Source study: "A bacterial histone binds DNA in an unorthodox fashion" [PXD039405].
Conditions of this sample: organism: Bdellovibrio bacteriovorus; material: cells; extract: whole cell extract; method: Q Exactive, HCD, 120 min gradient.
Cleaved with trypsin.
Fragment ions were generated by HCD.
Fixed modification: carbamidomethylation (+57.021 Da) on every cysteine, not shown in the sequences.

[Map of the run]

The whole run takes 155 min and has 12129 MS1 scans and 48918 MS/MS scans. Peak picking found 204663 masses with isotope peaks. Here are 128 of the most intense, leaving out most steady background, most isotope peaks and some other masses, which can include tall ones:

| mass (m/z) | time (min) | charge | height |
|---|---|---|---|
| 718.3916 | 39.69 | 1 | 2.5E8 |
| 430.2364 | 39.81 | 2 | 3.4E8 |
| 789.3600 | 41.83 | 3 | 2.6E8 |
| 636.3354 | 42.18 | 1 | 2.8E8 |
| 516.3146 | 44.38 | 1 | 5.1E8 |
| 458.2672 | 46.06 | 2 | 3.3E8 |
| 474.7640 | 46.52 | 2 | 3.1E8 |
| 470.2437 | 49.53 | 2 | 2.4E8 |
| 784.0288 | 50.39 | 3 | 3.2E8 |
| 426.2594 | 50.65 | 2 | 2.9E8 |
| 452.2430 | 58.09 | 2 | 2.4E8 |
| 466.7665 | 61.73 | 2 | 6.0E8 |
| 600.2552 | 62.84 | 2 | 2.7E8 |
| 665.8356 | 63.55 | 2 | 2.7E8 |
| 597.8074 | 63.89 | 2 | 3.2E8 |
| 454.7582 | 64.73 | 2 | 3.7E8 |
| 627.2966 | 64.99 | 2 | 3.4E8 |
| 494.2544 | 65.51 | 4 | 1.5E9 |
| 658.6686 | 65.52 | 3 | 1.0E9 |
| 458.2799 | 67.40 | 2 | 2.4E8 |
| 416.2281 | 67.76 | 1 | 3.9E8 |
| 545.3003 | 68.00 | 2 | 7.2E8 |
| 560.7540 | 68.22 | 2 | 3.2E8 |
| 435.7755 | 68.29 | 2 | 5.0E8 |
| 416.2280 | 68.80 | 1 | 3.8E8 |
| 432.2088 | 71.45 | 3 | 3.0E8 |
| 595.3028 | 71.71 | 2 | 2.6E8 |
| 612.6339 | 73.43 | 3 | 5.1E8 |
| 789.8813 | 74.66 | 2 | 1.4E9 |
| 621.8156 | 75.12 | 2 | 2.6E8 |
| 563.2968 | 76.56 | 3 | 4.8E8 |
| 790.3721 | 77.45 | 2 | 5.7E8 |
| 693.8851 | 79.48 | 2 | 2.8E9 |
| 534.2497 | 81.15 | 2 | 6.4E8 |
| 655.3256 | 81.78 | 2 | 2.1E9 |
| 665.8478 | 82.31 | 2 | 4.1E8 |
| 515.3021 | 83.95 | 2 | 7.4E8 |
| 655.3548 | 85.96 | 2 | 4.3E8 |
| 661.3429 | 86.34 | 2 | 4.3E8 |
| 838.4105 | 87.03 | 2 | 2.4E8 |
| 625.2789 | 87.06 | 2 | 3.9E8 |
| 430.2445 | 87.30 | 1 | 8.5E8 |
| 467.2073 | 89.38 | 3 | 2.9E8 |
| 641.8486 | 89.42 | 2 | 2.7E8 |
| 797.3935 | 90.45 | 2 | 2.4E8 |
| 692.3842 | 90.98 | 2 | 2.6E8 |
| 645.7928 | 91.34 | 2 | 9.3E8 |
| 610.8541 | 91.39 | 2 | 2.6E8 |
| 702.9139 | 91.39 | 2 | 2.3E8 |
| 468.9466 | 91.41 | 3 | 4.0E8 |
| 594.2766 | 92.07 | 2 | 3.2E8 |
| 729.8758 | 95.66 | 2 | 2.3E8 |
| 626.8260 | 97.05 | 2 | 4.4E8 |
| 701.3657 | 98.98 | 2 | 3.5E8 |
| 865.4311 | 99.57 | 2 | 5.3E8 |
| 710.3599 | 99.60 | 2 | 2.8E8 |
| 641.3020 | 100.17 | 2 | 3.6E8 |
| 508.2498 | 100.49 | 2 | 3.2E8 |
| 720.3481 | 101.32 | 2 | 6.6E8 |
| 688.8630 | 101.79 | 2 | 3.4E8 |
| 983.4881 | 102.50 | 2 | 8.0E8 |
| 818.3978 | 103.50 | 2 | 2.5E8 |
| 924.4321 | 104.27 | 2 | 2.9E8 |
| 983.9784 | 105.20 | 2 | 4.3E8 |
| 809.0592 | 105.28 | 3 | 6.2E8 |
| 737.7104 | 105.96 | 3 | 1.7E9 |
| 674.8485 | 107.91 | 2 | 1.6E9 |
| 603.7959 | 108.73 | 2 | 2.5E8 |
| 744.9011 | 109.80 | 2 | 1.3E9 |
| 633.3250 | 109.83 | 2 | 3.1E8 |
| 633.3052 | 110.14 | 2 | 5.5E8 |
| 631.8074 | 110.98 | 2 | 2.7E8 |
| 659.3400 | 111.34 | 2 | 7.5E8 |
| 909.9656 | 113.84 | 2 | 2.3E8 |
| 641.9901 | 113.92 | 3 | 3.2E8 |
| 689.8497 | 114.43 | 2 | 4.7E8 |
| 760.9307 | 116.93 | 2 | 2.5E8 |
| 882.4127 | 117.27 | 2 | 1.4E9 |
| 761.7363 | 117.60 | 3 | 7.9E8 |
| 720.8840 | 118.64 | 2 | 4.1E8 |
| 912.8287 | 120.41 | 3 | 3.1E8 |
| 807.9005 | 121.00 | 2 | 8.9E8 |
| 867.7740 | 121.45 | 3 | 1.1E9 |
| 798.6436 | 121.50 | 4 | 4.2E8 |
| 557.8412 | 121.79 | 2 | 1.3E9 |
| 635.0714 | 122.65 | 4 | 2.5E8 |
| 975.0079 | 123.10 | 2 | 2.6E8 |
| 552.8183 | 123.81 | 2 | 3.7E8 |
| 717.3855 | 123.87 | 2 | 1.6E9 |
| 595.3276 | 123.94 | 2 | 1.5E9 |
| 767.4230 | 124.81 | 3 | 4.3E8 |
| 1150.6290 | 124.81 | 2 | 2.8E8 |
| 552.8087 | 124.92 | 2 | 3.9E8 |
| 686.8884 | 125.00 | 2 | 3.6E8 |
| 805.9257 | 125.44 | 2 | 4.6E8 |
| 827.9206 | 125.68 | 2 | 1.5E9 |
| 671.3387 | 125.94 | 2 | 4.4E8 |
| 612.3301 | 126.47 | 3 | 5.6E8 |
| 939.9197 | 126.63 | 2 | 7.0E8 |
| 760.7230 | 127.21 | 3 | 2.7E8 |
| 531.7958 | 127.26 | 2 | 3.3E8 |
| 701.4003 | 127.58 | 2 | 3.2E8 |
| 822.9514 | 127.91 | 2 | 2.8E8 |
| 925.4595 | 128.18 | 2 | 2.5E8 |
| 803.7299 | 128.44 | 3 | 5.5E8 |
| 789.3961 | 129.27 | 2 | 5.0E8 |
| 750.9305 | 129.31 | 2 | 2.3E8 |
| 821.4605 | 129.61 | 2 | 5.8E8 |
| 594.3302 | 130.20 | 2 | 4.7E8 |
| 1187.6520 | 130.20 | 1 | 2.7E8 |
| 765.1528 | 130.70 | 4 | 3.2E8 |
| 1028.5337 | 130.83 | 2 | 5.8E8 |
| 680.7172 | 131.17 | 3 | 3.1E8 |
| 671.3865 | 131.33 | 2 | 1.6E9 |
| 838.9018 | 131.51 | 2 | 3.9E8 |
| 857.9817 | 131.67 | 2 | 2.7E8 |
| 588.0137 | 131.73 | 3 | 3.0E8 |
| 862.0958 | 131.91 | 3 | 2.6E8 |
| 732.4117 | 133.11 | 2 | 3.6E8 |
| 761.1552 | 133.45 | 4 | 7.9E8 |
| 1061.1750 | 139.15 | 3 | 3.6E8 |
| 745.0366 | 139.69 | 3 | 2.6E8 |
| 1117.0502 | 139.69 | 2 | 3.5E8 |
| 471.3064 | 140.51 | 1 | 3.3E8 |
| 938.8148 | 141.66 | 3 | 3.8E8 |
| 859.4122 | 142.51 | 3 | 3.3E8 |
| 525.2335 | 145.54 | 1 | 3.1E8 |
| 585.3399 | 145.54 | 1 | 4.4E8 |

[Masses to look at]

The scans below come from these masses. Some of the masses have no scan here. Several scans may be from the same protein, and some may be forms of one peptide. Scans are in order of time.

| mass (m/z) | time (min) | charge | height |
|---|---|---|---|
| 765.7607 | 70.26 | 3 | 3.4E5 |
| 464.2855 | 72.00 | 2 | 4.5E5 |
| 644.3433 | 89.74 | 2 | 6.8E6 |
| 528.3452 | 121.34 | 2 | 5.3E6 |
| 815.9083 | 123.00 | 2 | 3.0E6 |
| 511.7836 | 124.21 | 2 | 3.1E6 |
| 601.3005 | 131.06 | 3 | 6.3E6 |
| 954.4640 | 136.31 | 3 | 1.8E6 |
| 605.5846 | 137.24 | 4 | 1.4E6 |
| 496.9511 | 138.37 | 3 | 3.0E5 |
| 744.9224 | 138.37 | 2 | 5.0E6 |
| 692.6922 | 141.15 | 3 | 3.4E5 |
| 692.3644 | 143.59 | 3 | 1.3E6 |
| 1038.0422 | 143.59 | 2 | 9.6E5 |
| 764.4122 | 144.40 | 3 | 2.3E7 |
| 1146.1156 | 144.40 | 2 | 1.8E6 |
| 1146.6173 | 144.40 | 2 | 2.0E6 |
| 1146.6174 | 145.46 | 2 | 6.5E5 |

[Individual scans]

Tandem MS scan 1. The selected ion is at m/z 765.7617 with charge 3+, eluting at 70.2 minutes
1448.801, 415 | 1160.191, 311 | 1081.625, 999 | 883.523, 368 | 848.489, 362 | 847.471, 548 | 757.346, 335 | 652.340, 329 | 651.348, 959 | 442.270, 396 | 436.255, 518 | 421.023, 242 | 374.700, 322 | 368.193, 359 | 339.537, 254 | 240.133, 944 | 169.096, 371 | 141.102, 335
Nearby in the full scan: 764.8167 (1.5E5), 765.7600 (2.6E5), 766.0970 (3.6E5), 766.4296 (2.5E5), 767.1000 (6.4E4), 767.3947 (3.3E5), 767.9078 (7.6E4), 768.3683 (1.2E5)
Matched peaks: {"y10": 1081.63, "b8": 651.35, "b3": 240.13, "b10": 847.47, "internal PAAPV": 436.26, "y14": 1448.80, "y8^2+": 442.27, "b2": 169.10, "y8": 883.52, "internal PAAQ": 368.19, "a2": 141.10}
Leading candidate: PAATAPAAPVPAAQPTPVVESKPK
Reliability: strong, 90%

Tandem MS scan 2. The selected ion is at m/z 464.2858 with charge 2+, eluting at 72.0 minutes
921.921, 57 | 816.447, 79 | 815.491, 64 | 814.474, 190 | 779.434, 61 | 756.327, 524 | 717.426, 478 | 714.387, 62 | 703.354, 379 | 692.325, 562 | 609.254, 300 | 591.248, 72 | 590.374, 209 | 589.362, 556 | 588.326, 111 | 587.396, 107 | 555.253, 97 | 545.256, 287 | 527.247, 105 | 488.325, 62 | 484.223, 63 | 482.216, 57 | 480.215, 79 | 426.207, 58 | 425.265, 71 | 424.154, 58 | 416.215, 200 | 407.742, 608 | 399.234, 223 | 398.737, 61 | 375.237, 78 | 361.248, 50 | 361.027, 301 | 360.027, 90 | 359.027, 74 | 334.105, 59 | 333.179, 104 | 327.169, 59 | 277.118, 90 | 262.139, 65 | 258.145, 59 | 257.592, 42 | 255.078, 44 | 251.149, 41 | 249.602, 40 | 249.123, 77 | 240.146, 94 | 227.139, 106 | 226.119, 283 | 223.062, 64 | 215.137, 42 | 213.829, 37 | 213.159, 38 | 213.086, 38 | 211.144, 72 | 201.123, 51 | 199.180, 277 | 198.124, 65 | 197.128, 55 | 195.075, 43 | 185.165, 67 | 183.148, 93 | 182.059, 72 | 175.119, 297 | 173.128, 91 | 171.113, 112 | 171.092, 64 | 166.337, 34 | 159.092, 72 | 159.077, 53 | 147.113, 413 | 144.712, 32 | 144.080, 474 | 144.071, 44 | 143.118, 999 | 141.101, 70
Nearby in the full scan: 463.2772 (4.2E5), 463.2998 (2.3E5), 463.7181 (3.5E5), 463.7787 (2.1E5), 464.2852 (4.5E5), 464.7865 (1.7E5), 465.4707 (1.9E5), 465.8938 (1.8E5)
Matched peaks: {"y7^2+": 407.74, "y5": 589.36, "y6": 717.43, "y1": 175.12, "y7-NH3^2+": 399.23, "y7": 814.47, "a2": 183.15, "y3": 375.24, "b2": 211.14, "y4": 488.33, "y7-H2O^2+": 398.74}
Leading candidate: IPQTILSR
Reliability: very strong, 99%

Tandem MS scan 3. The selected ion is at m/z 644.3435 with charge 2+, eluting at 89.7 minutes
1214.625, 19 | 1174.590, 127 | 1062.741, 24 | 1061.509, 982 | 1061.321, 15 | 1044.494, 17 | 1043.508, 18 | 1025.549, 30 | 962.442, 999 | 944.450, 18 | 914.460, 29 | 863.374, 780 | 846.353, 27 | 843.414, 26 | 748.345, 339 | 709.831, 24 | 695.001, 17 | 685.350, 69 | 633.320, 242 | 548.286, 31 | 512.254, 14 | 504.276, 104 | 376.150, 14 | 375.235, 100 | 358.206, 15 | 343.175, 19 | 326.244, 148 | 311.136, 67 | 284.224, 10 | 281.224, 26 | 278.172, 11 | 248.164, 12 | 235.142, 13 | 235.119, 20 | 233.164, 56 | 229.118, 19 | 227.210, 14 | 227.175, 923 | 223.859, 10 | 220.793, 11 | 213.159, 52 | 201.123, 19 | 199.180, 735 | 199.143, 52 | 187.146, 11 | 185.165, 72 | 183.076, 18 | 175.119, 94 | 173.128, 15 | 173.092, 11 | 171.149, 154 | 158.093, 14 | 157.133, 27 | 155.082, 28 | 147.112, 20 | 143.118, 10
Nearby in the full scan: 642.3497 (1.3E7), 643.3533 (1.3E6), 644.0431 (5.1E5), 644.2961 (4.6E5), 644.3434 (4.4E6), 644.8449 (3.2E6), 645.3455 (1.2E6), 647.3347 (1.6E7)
Matched peaks: {"y8": 962.44, "y9": 1061.51, "b2": 227.18, "y7": 863.37, "a2": 199.18, "y6": 748.35, "y5": 633.32, "internal VV-CO": 171.15, "b3": 326.24, "y10": 1174.59, "y4": 504.28, "y3": 375.24, "y1": 175.12, "internal LV-CO": 185.17, "internal LV": 213.16, "internal VV": 199.14, "y7-NH3": 846.35, "internal SI": 201.12, "y9-H2O": 1043.51, "y3-NH3": 358.21, "internal SI-CO": 173.13, "y1-NH3": 158.09}
Leading candidate: ILVVDDEESIR
Reliability: very strong, 99%

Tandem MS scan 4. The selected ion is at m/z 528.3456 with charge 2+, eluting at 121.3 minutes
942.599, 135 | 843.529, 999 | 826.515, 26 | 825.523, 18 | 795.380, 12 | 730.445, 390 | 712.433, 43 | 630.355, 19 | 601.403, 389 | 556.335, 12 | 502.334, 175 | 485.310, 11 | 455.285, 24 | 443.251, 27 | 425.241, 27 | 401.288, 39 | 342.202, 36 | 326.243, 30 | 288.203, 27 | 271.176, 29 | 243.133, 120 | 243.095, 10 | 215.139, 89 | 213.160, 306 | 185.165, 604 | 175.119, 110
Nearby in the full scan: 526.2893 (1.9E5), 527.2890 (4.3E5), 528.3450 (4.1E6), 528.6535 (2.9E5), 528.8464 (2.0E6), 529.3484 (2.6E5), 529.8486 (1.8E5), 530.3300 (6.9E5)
Matched peaks: {"y7": 843.53, "a2": 185.17, "y6": 730.45, "y5": 601.40, "b2": 213.16, "y4": 502.33, "y8": 942.60, "internal LE": 243.13, "y1": 175.12, "internal TL": 215.14, "y6-H2O": 712.43, "y3": 401.29, "internal VLE": 342.20, "b3": 326.24, "y2-NH3": 271.18, "y2": 288.20, "internal LEVT": 443.25, "b4": 455.29, "y7-H2O": 825.52, "y4-NH3": 485.31}
Leading candidate: IVLEVTLLR
Reliability: very strong, 99%

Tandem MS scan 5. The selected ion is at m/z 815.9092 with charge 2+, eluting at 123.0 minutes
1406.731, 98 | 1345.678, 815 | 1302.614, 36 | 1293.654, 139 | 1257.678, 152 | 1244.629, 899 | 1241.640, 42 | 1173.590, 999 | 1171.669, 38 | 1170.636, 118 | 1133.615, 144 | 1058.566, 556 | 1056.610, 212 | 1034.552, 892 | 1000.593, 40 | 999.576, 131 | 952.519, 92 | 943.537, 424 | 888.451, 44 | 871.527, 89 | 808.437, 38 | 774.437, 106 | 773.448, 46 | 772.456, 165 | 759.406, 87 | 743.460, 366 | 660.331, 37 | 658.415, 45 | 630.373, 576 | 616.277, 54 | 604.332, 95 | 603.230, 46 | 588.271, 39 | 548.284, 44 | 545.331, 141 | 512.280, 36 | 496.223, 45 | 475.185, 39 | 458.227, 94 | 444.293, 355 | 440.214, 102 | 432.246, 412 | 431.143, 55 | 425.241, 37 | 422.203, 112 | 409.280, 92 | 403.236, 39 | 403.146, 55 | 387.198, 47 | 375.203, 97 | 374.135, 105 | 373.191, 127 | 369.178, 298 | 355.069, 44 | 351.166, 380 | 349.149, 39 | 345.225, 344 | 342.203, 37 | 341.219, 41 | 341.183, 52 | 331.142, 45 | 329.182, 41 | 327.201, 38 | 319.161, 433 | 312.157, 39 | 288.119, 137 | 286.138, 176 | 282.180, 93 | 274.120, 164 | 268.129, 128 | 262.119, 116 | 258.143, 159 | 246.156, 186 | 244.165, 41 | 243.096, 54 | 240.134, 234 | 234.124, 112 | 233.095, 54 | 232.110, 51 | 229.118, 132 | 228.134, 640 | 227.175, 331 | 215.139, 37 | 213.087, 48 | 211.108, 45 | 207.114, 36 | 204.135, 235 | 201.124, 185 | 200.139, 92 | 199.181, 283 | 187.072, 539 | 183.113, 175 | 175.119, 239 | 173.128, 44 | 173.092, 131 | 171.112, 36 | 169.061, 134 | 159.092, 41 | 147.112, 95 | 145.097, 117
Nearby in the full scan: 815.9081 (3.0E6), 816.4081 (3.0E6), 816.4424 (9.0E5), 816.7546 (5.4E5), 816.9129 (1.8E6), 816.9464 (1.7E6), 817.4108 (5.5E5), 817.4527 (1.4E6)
Matched peaks: {"y10": 1173.59, "y11": 1244.63, "y12": 1345.68, "y5": 630.37, "y9": 1058.57, "b2": 187.07, "y8": 943.54, "y6": 743.46, "y4": 444.29, "y3": 345.23, "b4-H2O": 369.18, "y1": 175.12, "y2": 246.16, "internal VT": 201.12, "b3": 286.14, "internal VT-H2O": 183.11, "a3": 258.14, "internal TAD": 288.12, "b2-H2O": 169.06, "internal TA": 173.09, "b3-H2O": 268.13, "internal TA-CO": 145.10, "b5-H2O": 440.21, "b5": 458.23, "internal TADD": 403.15, "internal ADDE": 431.14, "internal VT-CO": 173.13, "internal GVTA": 329.18, "W immonium": 159.09, "internal VA": 171.11}
Leading candidate: EGVTADDEALWVVAR
Reliability: very strong, 99%

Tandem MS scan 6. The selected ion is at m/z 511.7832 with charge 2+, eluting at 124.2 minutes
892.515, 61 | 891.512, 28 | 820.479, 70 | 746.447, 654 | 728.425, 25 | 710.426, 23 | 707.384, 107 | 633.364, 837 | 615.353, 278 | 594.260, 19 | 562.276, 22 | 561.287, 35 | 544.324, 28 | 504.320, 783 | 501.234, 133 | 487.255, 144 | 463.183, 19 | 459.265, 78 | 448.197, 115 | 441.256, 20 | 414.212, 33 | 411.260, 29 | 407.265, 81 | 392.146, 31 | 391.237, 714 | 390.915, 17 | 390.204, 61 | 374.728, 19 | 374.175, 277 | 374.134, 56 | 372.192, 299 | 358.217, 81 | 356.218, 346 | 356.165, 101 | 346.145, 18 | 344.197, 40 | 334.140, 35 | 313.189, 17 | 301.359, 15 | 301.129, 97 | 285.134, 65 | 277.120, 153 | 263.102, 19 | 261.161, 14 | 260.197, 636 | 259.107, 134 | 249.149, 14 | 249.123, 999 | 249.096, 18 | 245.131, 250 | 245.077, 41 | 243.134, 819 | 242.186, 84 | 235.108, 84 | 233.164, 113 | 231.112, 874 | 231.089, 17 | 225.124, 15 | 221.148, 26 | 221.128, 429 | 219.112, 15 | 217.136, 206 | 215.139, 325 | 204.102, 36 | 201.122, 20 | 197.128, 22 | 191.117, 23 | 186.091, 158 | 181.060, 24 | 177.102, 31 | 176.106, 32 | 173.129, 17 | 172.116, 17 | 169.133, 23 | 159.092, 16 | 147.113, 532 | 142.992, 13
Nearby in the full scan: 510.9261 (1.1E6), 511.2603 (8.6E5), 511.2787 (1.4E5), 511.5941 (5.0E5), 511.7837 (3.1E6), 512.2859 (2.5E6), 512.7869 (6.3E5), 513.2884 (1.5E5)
Matched peaks: {"a2": 249.12, "y5": 633.36, "internal LE": 243.13, "y4": 504.32, "y3": 391.24, "y6": 746.45, "y2": 260.20, "y1": 147.11, "internal LEI": 356.22, "internal LE-CO": 215.14, "b3-H2O": 372.19, "y5-H2O": 615.35, "internal EIM": 374.18, "internal IM": 245.13, "internal IM-CO": 217.14, "b2": 277.12, "internal LEIM": 487.26, "b2-H2O": 259.11, "b4-H2O": 501.23, "internal FL-CO": 233.16, "internal EIM-H2O": 356.17, "y2-H2O": 242.19, "internal IML": 358.22, "b3": 390.20, "internal LE-H2O": 225.12, "internal FL": 261.16}
Leading candidate: EFLEIMLK
Reliability: very strong, 99%
Probably co-isolated: TFEDFAIYHFIK [z=3] - y3 407.27, y4 544.32, y5 707.38, y7 891.51

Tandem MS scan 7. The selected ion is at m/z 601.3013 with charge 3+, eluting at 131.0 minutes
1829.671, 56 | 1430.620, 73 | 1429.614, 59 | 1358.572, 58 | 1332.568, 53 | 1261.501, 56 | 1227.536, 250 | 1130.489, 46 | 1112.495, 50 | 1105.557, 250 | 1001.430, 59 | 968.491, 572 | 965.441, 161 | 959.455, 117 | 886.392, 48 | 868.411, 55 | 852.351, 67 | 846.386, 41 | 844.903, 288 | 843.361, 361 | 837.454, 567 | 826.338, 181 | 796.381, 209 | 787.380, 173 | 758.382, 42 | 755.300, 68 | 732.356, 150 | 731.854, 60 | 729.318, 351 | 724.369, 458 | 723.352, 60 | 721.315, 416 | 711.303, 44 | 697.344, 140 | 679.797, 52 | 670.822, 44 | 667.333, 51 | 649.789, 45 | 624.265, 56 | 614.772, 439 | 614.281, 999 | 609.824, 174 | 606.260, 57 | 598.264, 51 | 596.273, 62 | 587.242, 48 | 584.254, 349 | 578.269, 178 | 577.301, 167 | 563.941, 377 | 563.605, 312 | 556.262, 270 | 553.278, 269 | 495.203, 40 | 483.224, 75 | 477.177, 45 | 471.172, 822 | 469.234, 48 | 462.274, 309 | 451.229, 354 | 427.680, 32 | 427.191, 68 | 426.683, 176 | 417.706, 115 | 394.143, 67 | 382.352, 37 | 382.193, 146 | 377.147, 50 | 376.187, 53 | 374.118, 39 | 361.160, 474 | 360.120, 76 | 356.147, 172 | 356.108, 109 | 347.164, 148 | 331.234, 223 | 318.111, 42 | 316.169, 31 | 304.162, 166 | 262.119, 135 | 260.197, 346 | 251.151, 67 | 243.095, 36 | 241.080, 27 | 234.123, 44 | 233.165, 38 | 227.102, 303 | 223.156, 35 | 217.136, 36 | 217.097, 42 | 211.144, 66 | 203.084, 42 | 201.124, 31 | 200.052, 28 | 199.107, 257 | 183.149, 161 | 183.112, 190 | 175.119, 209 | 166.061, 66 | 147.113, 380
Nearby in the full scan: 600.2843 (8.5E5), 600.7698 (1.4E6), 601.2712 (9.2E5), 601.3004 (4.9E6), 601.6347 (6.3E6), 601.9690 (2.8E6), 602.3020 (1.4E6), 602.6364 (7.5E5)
Matched peaks: {"internal PEED": 471.17, "y8": 968.49, "y7": 837.45, "y6": 724.37, "internal PEEDIH": 721.32, "y1": 147.11, "y14^3+ M+1": 563.94, "b5": 584.25, "y2": 260.20, "y14^3+": 563.61, "y4": 462.27, "y14^2+": 844.90, "a5": 556.26, "y9^2+": 553.28, "y9": 1105.56, "y3": 331.23, "y13^2+": 796.38, "y10^2+": 609.82, "y13-H2O^2+": 787.38, "internal PEE": 356.15, "y5": 577.30, "b8": 965.44, "a2": 183.15, "internal IHM": 382.19, "b6": 697.34, "b7^2+": 417.71, "internal EED-H2O": 356.11, "b8^2+": 483.22, "internal FDM": 394.14, "b2": 211.14, "y12-NH3^2+": 723.35, "y12^2+": 731.85, "internal LFD": 376.19, "y11^2+": 667.33, "b4": 469.23, "b11^2+": 670.82, "internal DMA": 318.11, "internal EED": 374.12, "internal MAL": 316.17}
Leading candidate: LPEEDIHMLFDMALK
Reliability: very strong, 99%

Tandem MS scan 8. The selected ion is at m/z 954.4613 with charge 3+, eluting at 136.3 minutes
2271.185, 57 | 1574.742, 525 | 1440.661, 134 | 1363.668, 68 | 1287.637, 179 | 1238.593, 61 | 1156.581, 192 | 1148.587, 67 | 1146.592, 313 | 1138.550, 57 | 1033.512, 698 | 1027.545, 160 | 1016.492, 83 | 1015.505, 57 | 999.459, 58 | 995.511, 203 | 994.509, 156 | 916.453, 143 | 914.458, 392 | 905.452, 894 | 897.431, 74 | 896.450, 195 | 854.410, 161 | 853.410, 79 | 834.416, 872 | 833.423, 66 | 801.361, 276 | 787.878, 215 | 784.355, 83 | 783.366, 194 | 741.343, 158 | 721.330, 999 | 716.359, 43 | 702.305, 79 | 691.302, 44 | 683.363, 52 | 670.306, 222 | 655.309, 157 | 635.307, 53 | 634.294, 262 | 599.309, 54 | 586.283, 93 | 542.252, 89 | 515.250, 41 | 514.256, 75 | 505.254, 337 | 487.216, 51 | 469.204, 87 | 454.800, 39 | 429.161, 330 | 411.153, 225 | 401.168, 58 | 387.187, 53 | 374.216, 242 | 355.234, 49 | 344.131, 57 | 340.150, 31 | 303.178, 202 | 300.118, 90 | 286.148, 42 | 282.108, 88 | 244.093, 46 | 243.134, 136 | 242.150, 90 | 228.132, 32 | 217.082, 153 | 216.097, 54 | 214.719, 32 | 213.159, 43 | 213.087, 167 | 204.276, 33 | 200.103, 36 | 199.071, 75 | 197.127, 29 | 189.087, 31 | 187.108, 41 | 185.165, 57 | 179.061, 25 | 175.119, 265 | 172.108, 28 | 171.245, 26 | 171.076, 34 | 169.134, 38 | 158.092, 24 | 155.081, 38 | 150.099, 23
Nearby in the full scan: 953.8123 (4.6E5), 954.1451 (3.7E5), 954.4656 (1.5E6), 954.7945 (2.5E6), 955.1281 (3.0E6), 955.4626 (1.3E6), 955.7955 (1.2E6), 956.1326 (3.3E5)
Matched peaks: {"y6": 721.33, "y8": 905.45, "y7": 834.42, "y9": 1033.51, "y14": 1574.74, "b9": 914.46, "y4": 505.25, "internal PDSE": 429.16, "y10": 1146.59, "y1": 175.12, "y5": 634.29, "y3": 374.22, "internal PDSELQ": 670.31, "y14^2+": 787.88, "y2": 303.18, "b9-H2O": 896.45, "b8-H2O": 783.37, "b11": 1156.58, "b12": 1287.64, "internal PD": 213.09, "b10": 1027.55, "b7-H2O": 655.31, "internal SE": 217.08, "internal LE": 243.13, "b6": 586.28, "internal PDS": 300.12, "internal QI": 242.15, "internal PDS-H2O": 282.11, "y9-NH3": 1016.49, "b8-NH3": 784.36, "y15^2+": 853.41, "internal SE-H2O": 199.07, "b9-NH3": 897.43, "y20^2+": 1138.55, "y9-H2O": 1015.51, "internal SQ": 216.10, "b4": 387.19, "internal QIL": 355.23, "y2-NH3": 286.15, "b5": 515.25, "b2": 187.11, "internal AQ": 200.10, "internal SE-CO": 189.09, "internal AQ-CO": 172.11, "y1-NH3": 158.09}
Leading candidate: VSEAQASQILEMPDSELQALSEMAQR
Reliability: very strong, 99%

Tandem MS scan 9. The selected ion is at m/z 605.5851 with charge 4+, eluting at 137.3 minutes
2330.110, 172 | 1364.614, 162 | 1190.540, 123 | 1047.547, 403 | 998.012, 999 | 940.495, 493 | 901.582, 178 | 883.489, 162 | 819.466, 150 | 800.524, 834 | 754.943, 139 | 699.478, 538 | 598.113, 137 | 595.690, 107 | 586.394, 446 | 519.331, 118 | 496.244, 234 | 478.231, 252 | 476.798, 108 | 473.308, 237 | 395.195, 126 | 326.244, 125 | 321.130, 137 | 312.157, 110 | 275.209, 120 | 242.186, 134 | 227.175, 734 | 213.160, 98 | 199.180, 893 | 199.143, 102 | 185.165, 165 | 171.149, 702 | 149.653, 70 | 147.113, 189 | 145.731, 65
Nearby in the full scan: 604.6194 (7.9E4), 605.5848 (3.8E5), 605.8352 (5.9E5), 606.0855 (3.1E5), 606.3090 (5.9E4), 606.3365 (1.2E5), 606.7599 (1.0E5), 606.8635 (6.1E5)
Matched peaks: {"y16^2+": 998.01, "a2": 199.18, "b2": 227.18, "internal VV-CO": 171.15, "y15^2+": 940.50, "y17^2+": 1047.55, "y1": 147.11, "internal LV-CO": 185.17, "internal LK": 242.19, "b3": 326.24, "y2": 275.21, "y4": 519.33, "internal VV": 199.14, "internal LV": 213.16}
Leading candidate: ILVVDDEESIREFLEIMLKK
Reliability: strong, 90%

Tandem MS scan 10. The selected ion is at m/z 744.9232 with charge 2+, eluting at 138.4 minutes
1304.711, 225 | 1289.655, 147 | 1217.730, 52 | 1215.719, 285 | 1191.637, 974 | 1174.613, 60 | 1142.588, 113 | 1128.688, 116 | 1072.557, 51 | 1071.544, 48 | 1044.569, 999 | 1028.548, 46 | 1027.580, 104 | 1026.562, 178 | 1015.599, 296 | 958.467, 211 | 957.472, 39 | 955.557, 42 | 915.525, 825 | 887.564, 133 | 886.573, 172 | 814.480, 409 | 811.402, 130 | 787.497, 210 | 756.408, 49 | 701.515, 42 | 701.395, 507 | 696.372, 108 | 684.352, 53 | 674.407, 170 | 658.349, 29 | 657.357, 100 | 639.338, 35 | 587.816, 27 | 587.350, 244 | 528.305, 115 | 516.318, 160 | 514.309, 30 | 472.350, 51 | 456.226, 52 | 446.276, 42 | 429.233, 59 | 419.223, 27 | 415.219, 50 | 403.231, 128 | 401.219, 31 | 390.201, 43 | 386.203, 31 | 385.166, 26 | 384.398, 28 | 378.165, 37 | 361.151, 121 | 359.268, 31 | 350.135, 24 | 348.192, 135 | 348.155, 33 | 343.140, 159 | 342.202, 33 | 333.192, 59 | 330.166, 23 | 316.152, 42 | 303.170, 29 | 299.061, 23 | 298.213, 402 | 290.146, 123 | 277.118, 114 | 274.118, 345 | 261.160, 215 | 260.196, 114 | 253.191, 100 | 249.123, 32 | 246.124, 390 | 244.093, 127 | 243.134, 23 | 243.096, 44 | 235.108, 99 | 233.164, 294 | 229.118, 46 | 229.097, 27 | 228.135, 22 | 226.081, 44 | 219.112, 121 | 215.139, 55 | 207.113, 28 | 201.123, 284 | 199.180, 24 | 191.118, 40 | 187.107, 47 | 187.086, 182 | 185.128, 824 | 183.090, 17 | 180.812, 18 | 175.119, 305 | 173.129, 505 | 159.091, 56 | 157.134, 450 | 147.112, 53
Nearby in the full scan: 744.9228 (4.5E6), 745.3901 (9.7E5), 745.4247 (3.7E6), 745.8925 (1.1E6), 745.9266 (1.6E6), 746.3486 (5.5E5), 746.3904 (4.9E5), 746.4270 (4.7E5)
Matched peaks: {"y9": 1044.57, "y10": 1191.64, "y8": 915.53, "b2": 185.13, "y6": 701.40, "a2": 157.13, "y7": 814.48, "b3": 298.21, "y1": 175.12, "internal LF-CO": 233.16, "internal ID-CO": 201.12, "y5": 587.35, "y11": 1304.71, "internal LF": 261.16, "y9-H2O": 1026.56, "y4": 516.32, "y3": 403.23, "y2": 290.15, "internal FE": 277.12, "b6-H2O": 657.36, "y10-NH3": 1174.61, "internal TL": 215.14, "internal ID": 229.12, "internal LFE": 390.20, "internal FET": 378.17, "internal LID": 342.20, "internal FE-CO": 249.12, "y3-NH3": 386.20, "internal LN": 228.14}
Leading candidate: ALLFETLNALIDR
Reliability: very strong, 99%

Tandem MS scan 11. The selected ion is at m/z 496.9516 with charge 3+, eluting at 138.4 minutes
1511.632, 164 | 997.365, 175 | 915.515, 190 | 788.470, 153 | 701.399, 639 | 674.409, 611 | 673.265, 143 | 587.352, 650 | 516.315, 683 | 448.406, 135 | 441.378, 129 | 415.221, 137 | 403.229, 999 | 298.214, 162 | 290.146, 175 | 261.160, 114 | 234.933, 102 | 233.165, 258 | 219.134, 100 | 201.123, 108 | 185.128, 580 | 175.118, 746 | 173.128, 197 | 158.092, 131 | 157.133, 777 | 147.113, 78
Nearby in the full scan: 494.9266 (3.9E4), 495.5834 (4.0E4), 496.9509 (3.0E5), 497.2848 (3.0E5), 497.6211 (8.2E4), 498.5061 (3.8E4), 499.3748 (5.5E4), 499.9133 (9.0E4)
Same neutral mass as scan 10, at another charge and at about the same time. The peaks in common include that scan's b3, y1, y2, y3, y4, y5, y6 and y8.
Matched peaks: {"y3": 403.23, "a2": 157.13, "y1": 175.12, "y4": 516.32, "y5": 587.35, "y6": 701.40, "b2": 185.13, "internal LF-CO": 233.17, "y8": 915.52, "y2": 290.15, "b3": 298.21, "b7": 788.47, "y1-NH3": 158.09, "internal LF": 261.16}
Leading candidate: ALLFETLNALIDR
Reliability: very strong, 99%

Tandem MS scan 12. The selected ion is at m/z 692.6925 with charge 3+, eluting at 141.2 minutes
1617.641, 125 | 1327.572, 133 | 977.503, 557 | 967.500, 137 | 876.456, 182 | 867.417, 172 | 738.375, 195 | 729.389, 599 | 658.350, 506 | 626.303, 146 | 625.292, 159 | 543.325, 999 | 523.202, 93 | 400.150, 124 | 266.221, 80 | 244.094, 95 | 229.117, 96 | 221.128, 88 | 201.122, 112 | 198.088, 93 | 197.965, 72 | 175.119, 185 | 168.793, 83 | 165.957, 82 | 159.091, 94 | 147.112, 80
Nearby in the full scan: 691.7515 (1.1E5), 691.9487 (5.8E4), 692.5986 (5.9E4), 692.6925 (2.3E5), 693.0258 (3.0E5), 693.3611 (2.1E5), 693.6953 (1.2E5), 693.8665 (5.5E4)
Matched peaks: {"y5": 543.33, "y7": 729.39, "y9": 977.50, "y6": 658.35, "y1": 175.12, "y8": 876.46, "b4-H2O": 400.15, "internal SL": 201.12, "internal LD": 229.12, "internal DQ": 244.09}
Leading candidate: DSQSLLDQVITFAN[+0.9840]GPLTR
Reliability: strong, 90%

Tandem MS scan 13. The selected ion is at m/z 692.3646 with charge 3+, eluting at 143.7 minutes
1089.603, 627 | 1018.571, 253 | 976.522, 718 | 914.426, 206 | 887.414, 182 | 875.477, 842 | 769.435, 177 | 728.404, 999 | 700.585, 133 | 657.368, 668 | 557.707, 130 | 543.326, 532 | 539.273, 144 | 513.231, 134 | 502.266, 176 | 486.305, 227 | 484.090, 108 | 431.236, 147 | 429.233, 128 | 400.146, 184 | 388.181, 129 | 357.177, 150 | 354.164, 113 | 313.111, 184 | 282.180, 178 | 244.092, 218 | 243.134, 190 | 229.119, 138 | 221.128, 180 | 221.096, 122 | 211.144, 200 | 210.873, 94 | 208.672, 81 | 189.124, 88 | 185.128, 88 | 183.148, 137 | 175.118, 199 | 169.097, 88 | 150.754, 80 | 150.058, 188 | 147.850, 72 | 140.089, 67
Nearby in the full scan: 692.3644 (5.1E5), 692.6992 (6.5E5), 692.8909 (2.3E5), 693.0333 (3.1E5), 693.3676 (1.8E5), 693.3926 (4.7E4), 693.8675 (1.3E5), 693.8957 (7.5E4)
Against scan 12, this peptide measures about 0.98 Da lighter. The peaks in common include scan 12's y1 and y5. Moved by the same mass: that scan's y6 to 657.37, y7 to 728.40, y8 to 875.48, y9 to 976.52.
Matched peaks: {"y7": 728.40, "y8": 875.48, "y9": 976.52, "y6": 657.37, "y10": 1089.60, "y5": 543.33, "y4": 486.31, "internal DQ": 244.09, "internal PL": 211.14, "y1": 175.12, "b3-H2O": 313.11, "b4-H2O": 400.15, "b8": 887.41, "internal LDQ": 357.18, "internal LD": 229.12, "internal PL-CO": 183.15, "b5-H2O": 513.23, "y8-H2O^2+": 429.23}
Leading candidate: DSQSLLDQVITFANGPLTR
Reliability: very strong, 99%

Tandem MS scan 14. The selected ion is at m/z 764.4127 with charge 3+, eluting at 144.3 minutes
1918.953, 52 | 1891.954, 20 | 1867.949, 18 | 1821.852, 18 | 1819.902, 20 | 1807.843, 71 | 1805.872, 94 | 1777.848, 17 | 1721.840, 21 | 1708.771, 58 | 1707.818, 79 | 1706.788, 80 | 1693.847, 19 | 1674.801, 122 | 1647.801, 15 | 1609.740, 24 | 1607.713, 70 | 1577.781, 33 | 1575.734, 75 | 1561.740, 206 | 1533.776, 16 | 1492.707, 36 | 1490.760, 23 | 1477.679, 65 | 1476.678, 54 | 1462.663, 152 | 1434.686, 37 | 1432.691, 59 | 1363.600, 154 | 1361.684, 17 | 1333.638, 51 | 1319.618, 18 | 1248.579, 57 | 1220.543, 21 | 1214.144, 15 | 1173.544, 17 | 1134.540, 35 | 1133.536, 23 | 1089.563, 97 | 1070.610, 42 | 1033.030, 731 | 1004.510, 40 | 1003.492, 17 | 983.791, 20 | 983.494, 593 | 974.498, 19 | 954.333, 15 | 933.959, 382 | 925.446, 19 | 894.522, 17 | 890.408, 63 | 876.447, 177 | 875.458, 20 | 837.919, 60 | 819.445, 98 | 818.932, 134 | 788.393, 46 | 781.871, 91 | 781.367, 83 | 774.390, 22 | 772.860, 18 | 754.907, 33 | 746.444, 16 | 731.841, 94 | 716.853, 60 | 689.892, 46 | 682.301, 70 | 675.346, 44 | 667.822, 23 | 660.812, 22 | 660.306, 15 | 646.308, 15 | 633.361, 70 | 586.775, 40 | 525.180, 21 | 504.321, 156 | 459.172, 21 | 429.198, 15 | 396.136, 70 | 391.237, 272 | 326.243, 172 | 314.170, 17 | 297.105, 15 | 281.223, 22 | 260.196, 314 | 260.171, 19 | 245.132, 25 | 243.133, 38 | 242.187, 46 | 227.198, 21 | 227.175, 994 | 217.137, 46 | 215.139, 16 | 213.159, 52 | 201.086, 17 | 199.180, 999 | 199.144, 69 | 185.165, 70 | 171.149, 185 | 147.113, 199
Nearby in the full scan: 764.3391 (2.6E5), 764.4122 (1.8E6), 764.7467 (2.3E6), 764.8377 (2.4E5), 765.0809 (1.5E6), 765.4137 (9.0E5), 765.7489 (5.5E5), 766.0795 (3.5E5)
Compared with scan 9, this peptide measures about 128.10 Da lighter. Shared peaks include scan 9's b2, b3 and y1. Moved by the same mass, divided by the ion's charge: scan 9's y4 to 391.24 (y3 here), y15^2+ to 876.45 (y14^2+ here), y16^2+ to 933.96 (y15^2+ here), y17^2+ to 983.49 (y16^2+ here).
Matched peaks: {"a2": 199.18, "b2": 227.18, "y17^2+": 1033.03, "y16^2+": 983.49, "y15^2+": 933.96, "y2": 260.20, "y3": 391.24, "y1": 147.11, "internal VV-CO": 171.15, "y14^2+": 876.45, "b3": 326.24, "y4": 504.32, "y13^2+": 818.93, "y18^2+": 1089.56, "y5": 633.36, "internal LV-CO": 185.17, "internal VV": 199.14, "internal LV": 213.16, "y2-H2O": 242.19, "internal IM-CO": 217.14, "y11^2+": 689.89, "internal LE": 243.13, "internal IM": 245.13, "internal VDDE": 459.17, "y15-NH3^2+": 925.45, "internal VVD": 314.17, "internal LE-CO": 215.14, "y6": 746.44, "internal VVDD": 429.20}
Leading candidate: ILVVDDEESIREFLEIMLK
Reliability: very strong, 99%

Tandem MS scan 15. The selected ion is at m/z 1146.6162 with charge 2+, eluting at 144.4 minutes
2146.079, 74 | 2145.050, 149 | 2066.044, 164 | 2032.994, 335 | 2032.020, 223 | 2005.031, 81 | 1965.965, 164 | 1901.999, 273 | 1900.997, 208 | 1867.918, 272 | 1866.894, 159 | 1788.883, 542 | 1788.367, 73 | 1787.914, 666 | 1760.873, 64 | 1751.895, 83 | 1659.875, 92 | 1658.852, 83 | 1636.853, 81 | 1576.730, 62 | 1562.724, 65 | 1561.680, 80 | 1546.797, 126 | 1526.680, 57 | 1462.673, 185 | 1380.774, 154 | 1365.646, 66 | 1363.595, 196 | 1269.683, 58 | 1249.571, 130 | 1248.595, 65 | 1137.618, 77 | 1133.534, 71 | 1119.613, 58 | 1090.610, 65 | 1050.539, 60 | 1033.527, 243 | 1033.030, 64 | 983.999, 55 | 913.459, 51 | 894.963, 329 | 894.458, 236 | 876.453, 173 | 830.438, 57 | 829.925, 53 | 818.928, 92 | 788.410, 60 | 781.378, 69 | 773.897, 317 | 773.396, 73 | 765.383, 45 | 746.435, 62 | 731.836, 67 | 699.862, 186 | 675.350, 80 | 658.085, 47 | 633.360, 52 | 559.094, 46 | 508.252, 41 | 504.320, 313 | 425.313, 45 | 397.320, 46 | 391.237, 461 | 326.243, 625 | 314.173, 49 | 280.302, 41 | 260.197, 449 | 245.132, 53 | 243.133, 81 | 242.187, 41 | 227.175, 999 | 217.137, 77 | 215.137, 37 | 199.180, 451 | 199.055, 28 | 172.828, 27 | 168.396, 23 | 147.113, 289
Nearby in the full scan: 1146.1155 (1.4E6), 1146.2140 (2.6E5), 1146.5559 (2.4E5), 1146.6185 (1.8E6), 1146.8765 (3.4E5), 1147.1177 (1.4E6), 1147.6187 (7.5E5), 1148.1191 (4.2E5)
Matched peaks: {"b2": 227.18, "b15": 1787.91, "b3": 326.24, "y3": 391.24, "a2": 199.18, "y2": 260.20, "b15^2+ M+1": 894.96, "b13^2+ M+1": 773.90, "y4": 504.32, "y1": 147.11, "b16 M+1": 1902.00, "y17^2+ M+1": 1033.53, "b15^2+": 894.46, "b17": 2032.02, "b16": 1901.00, "b12^2+": 699.86, "y14^2+": 876.45, "y16": 1965.97, "y15": 1866.89, "y13^2+": 818.93, "b14": 1658.85, "y14": 1751.90, "internal LE": 243.13, "y13": 1636.85, "parent-NH3^2+": 1137.62, "internal IM-CO": 217.14, "b13^2+": 773.40, "y17^2+": 1033.03, "y6": 746.44, "b11": 1269.68, "internal IM": 245.13, "b14^2+": 829.93, "y5": 633.36, "b8": 913.46, "internal VVD": 314.17, "b4": 425.31, "y2-H2O": 242.19, "internal LE-CO": 215.14}
Leading candidate: ILVVDDEESIREFLEIMLK as its M+1 isotope
Reliability: very strong, 99%

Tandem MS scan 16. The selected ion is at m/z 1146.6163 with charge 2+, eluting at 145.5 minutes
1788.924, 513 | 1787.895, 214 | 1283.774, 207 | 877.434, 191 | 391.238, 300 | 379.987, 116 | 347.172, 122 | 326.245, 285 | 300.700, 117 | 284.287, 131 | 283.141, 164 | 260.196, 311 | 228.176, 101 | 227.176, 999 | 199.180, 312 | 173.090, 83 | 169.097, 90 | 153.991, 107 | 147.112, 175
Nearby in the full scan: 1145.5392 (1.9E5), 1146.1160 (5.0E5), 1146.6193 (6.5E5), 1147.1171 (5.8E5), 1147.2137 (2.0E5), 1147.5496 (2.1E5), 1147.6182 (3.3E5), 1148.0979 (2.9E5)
Matched peaks: {"b2": 227.18, "a2": 199.18, "y2": 260.20, "y3": 391.24, "b3": 326.25, "b15": 1787.90, "y1": 147.11}
Leading candidate: ILVVDDEESIREFLEIMLK as its M+1 isotope
Reliability: strong, 90%

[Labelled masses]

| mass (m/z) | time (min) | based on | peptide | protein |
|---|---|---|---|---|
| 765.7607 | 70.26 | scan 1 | PAATAPAAPVPAAQPTPVVESKPK | dnaX |
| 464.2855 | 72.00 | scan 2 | IPQTILSR | dnaX |
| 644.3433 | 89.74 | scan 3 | ILVVDDEESIR | pilR |
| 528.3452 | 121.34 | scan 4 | IVLEVTLLR | dnaX |
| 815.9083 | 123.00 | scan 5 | EGVTADDEALWVVAR | dnaX |
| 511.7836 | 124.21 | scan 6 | EFLEIMLK | pilR |
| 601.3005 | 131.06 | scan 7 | LPEEDIHMLFDMALK | dnaX |
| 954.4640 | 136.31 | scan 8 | VSEAQASQILEMPDSELQALSEMAQR | dnaX |
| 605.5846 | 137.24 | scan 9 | ILVVDDEESIREFLEIMLKK | pilR |
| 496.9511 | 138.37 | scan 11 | ALLFETLNALIDR | dnaX |
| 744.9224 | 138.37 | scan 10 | ALLFETLNALIDR | dnaX |
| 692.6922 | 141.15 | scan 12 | DSQSLLDQVITFAN[+0.9840]GPLTR | dnaX |
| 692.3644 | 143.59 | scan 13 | DSQSLLDQVITFANGPLTR | dnaX |
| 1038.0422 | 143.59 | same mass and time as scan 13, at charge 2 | DSQSLLDQVITFANGPLTR | dnaX |
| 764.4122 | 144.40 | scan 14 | ILVVDDEESIREFLEIMLK | pilR |
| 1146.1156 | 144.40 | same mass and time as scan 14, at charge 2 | ILVVDDEESIREFLEIMLK | pilR |
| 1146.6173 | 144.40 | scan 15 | ILVVDDEESIREFLEIMLK as its M+1 isotope | pilR |
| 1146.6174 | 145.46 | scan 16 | ILVVDDEESIREFLEIMLK as its M+1 isotope | pilR |

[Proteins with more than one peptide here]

- Scans 1, 2, 4, 5, 7, 8, 10, 11, 12 and 13: 8 peptides of DNA polymerase III subunit gamma/tau (dnaX, Q6MH32). These scans cover residues 178-185, 210-224, 232-250, 263-275, 313-353, 366-374 and 458-481 of its 621 residues.
- Scans 3, 6, 9, 14, 15 and 16: 4 peptides of Regulator protein pilR (pilR, Q6MMW0). These scans cover residues 5-24 of its 468 residues.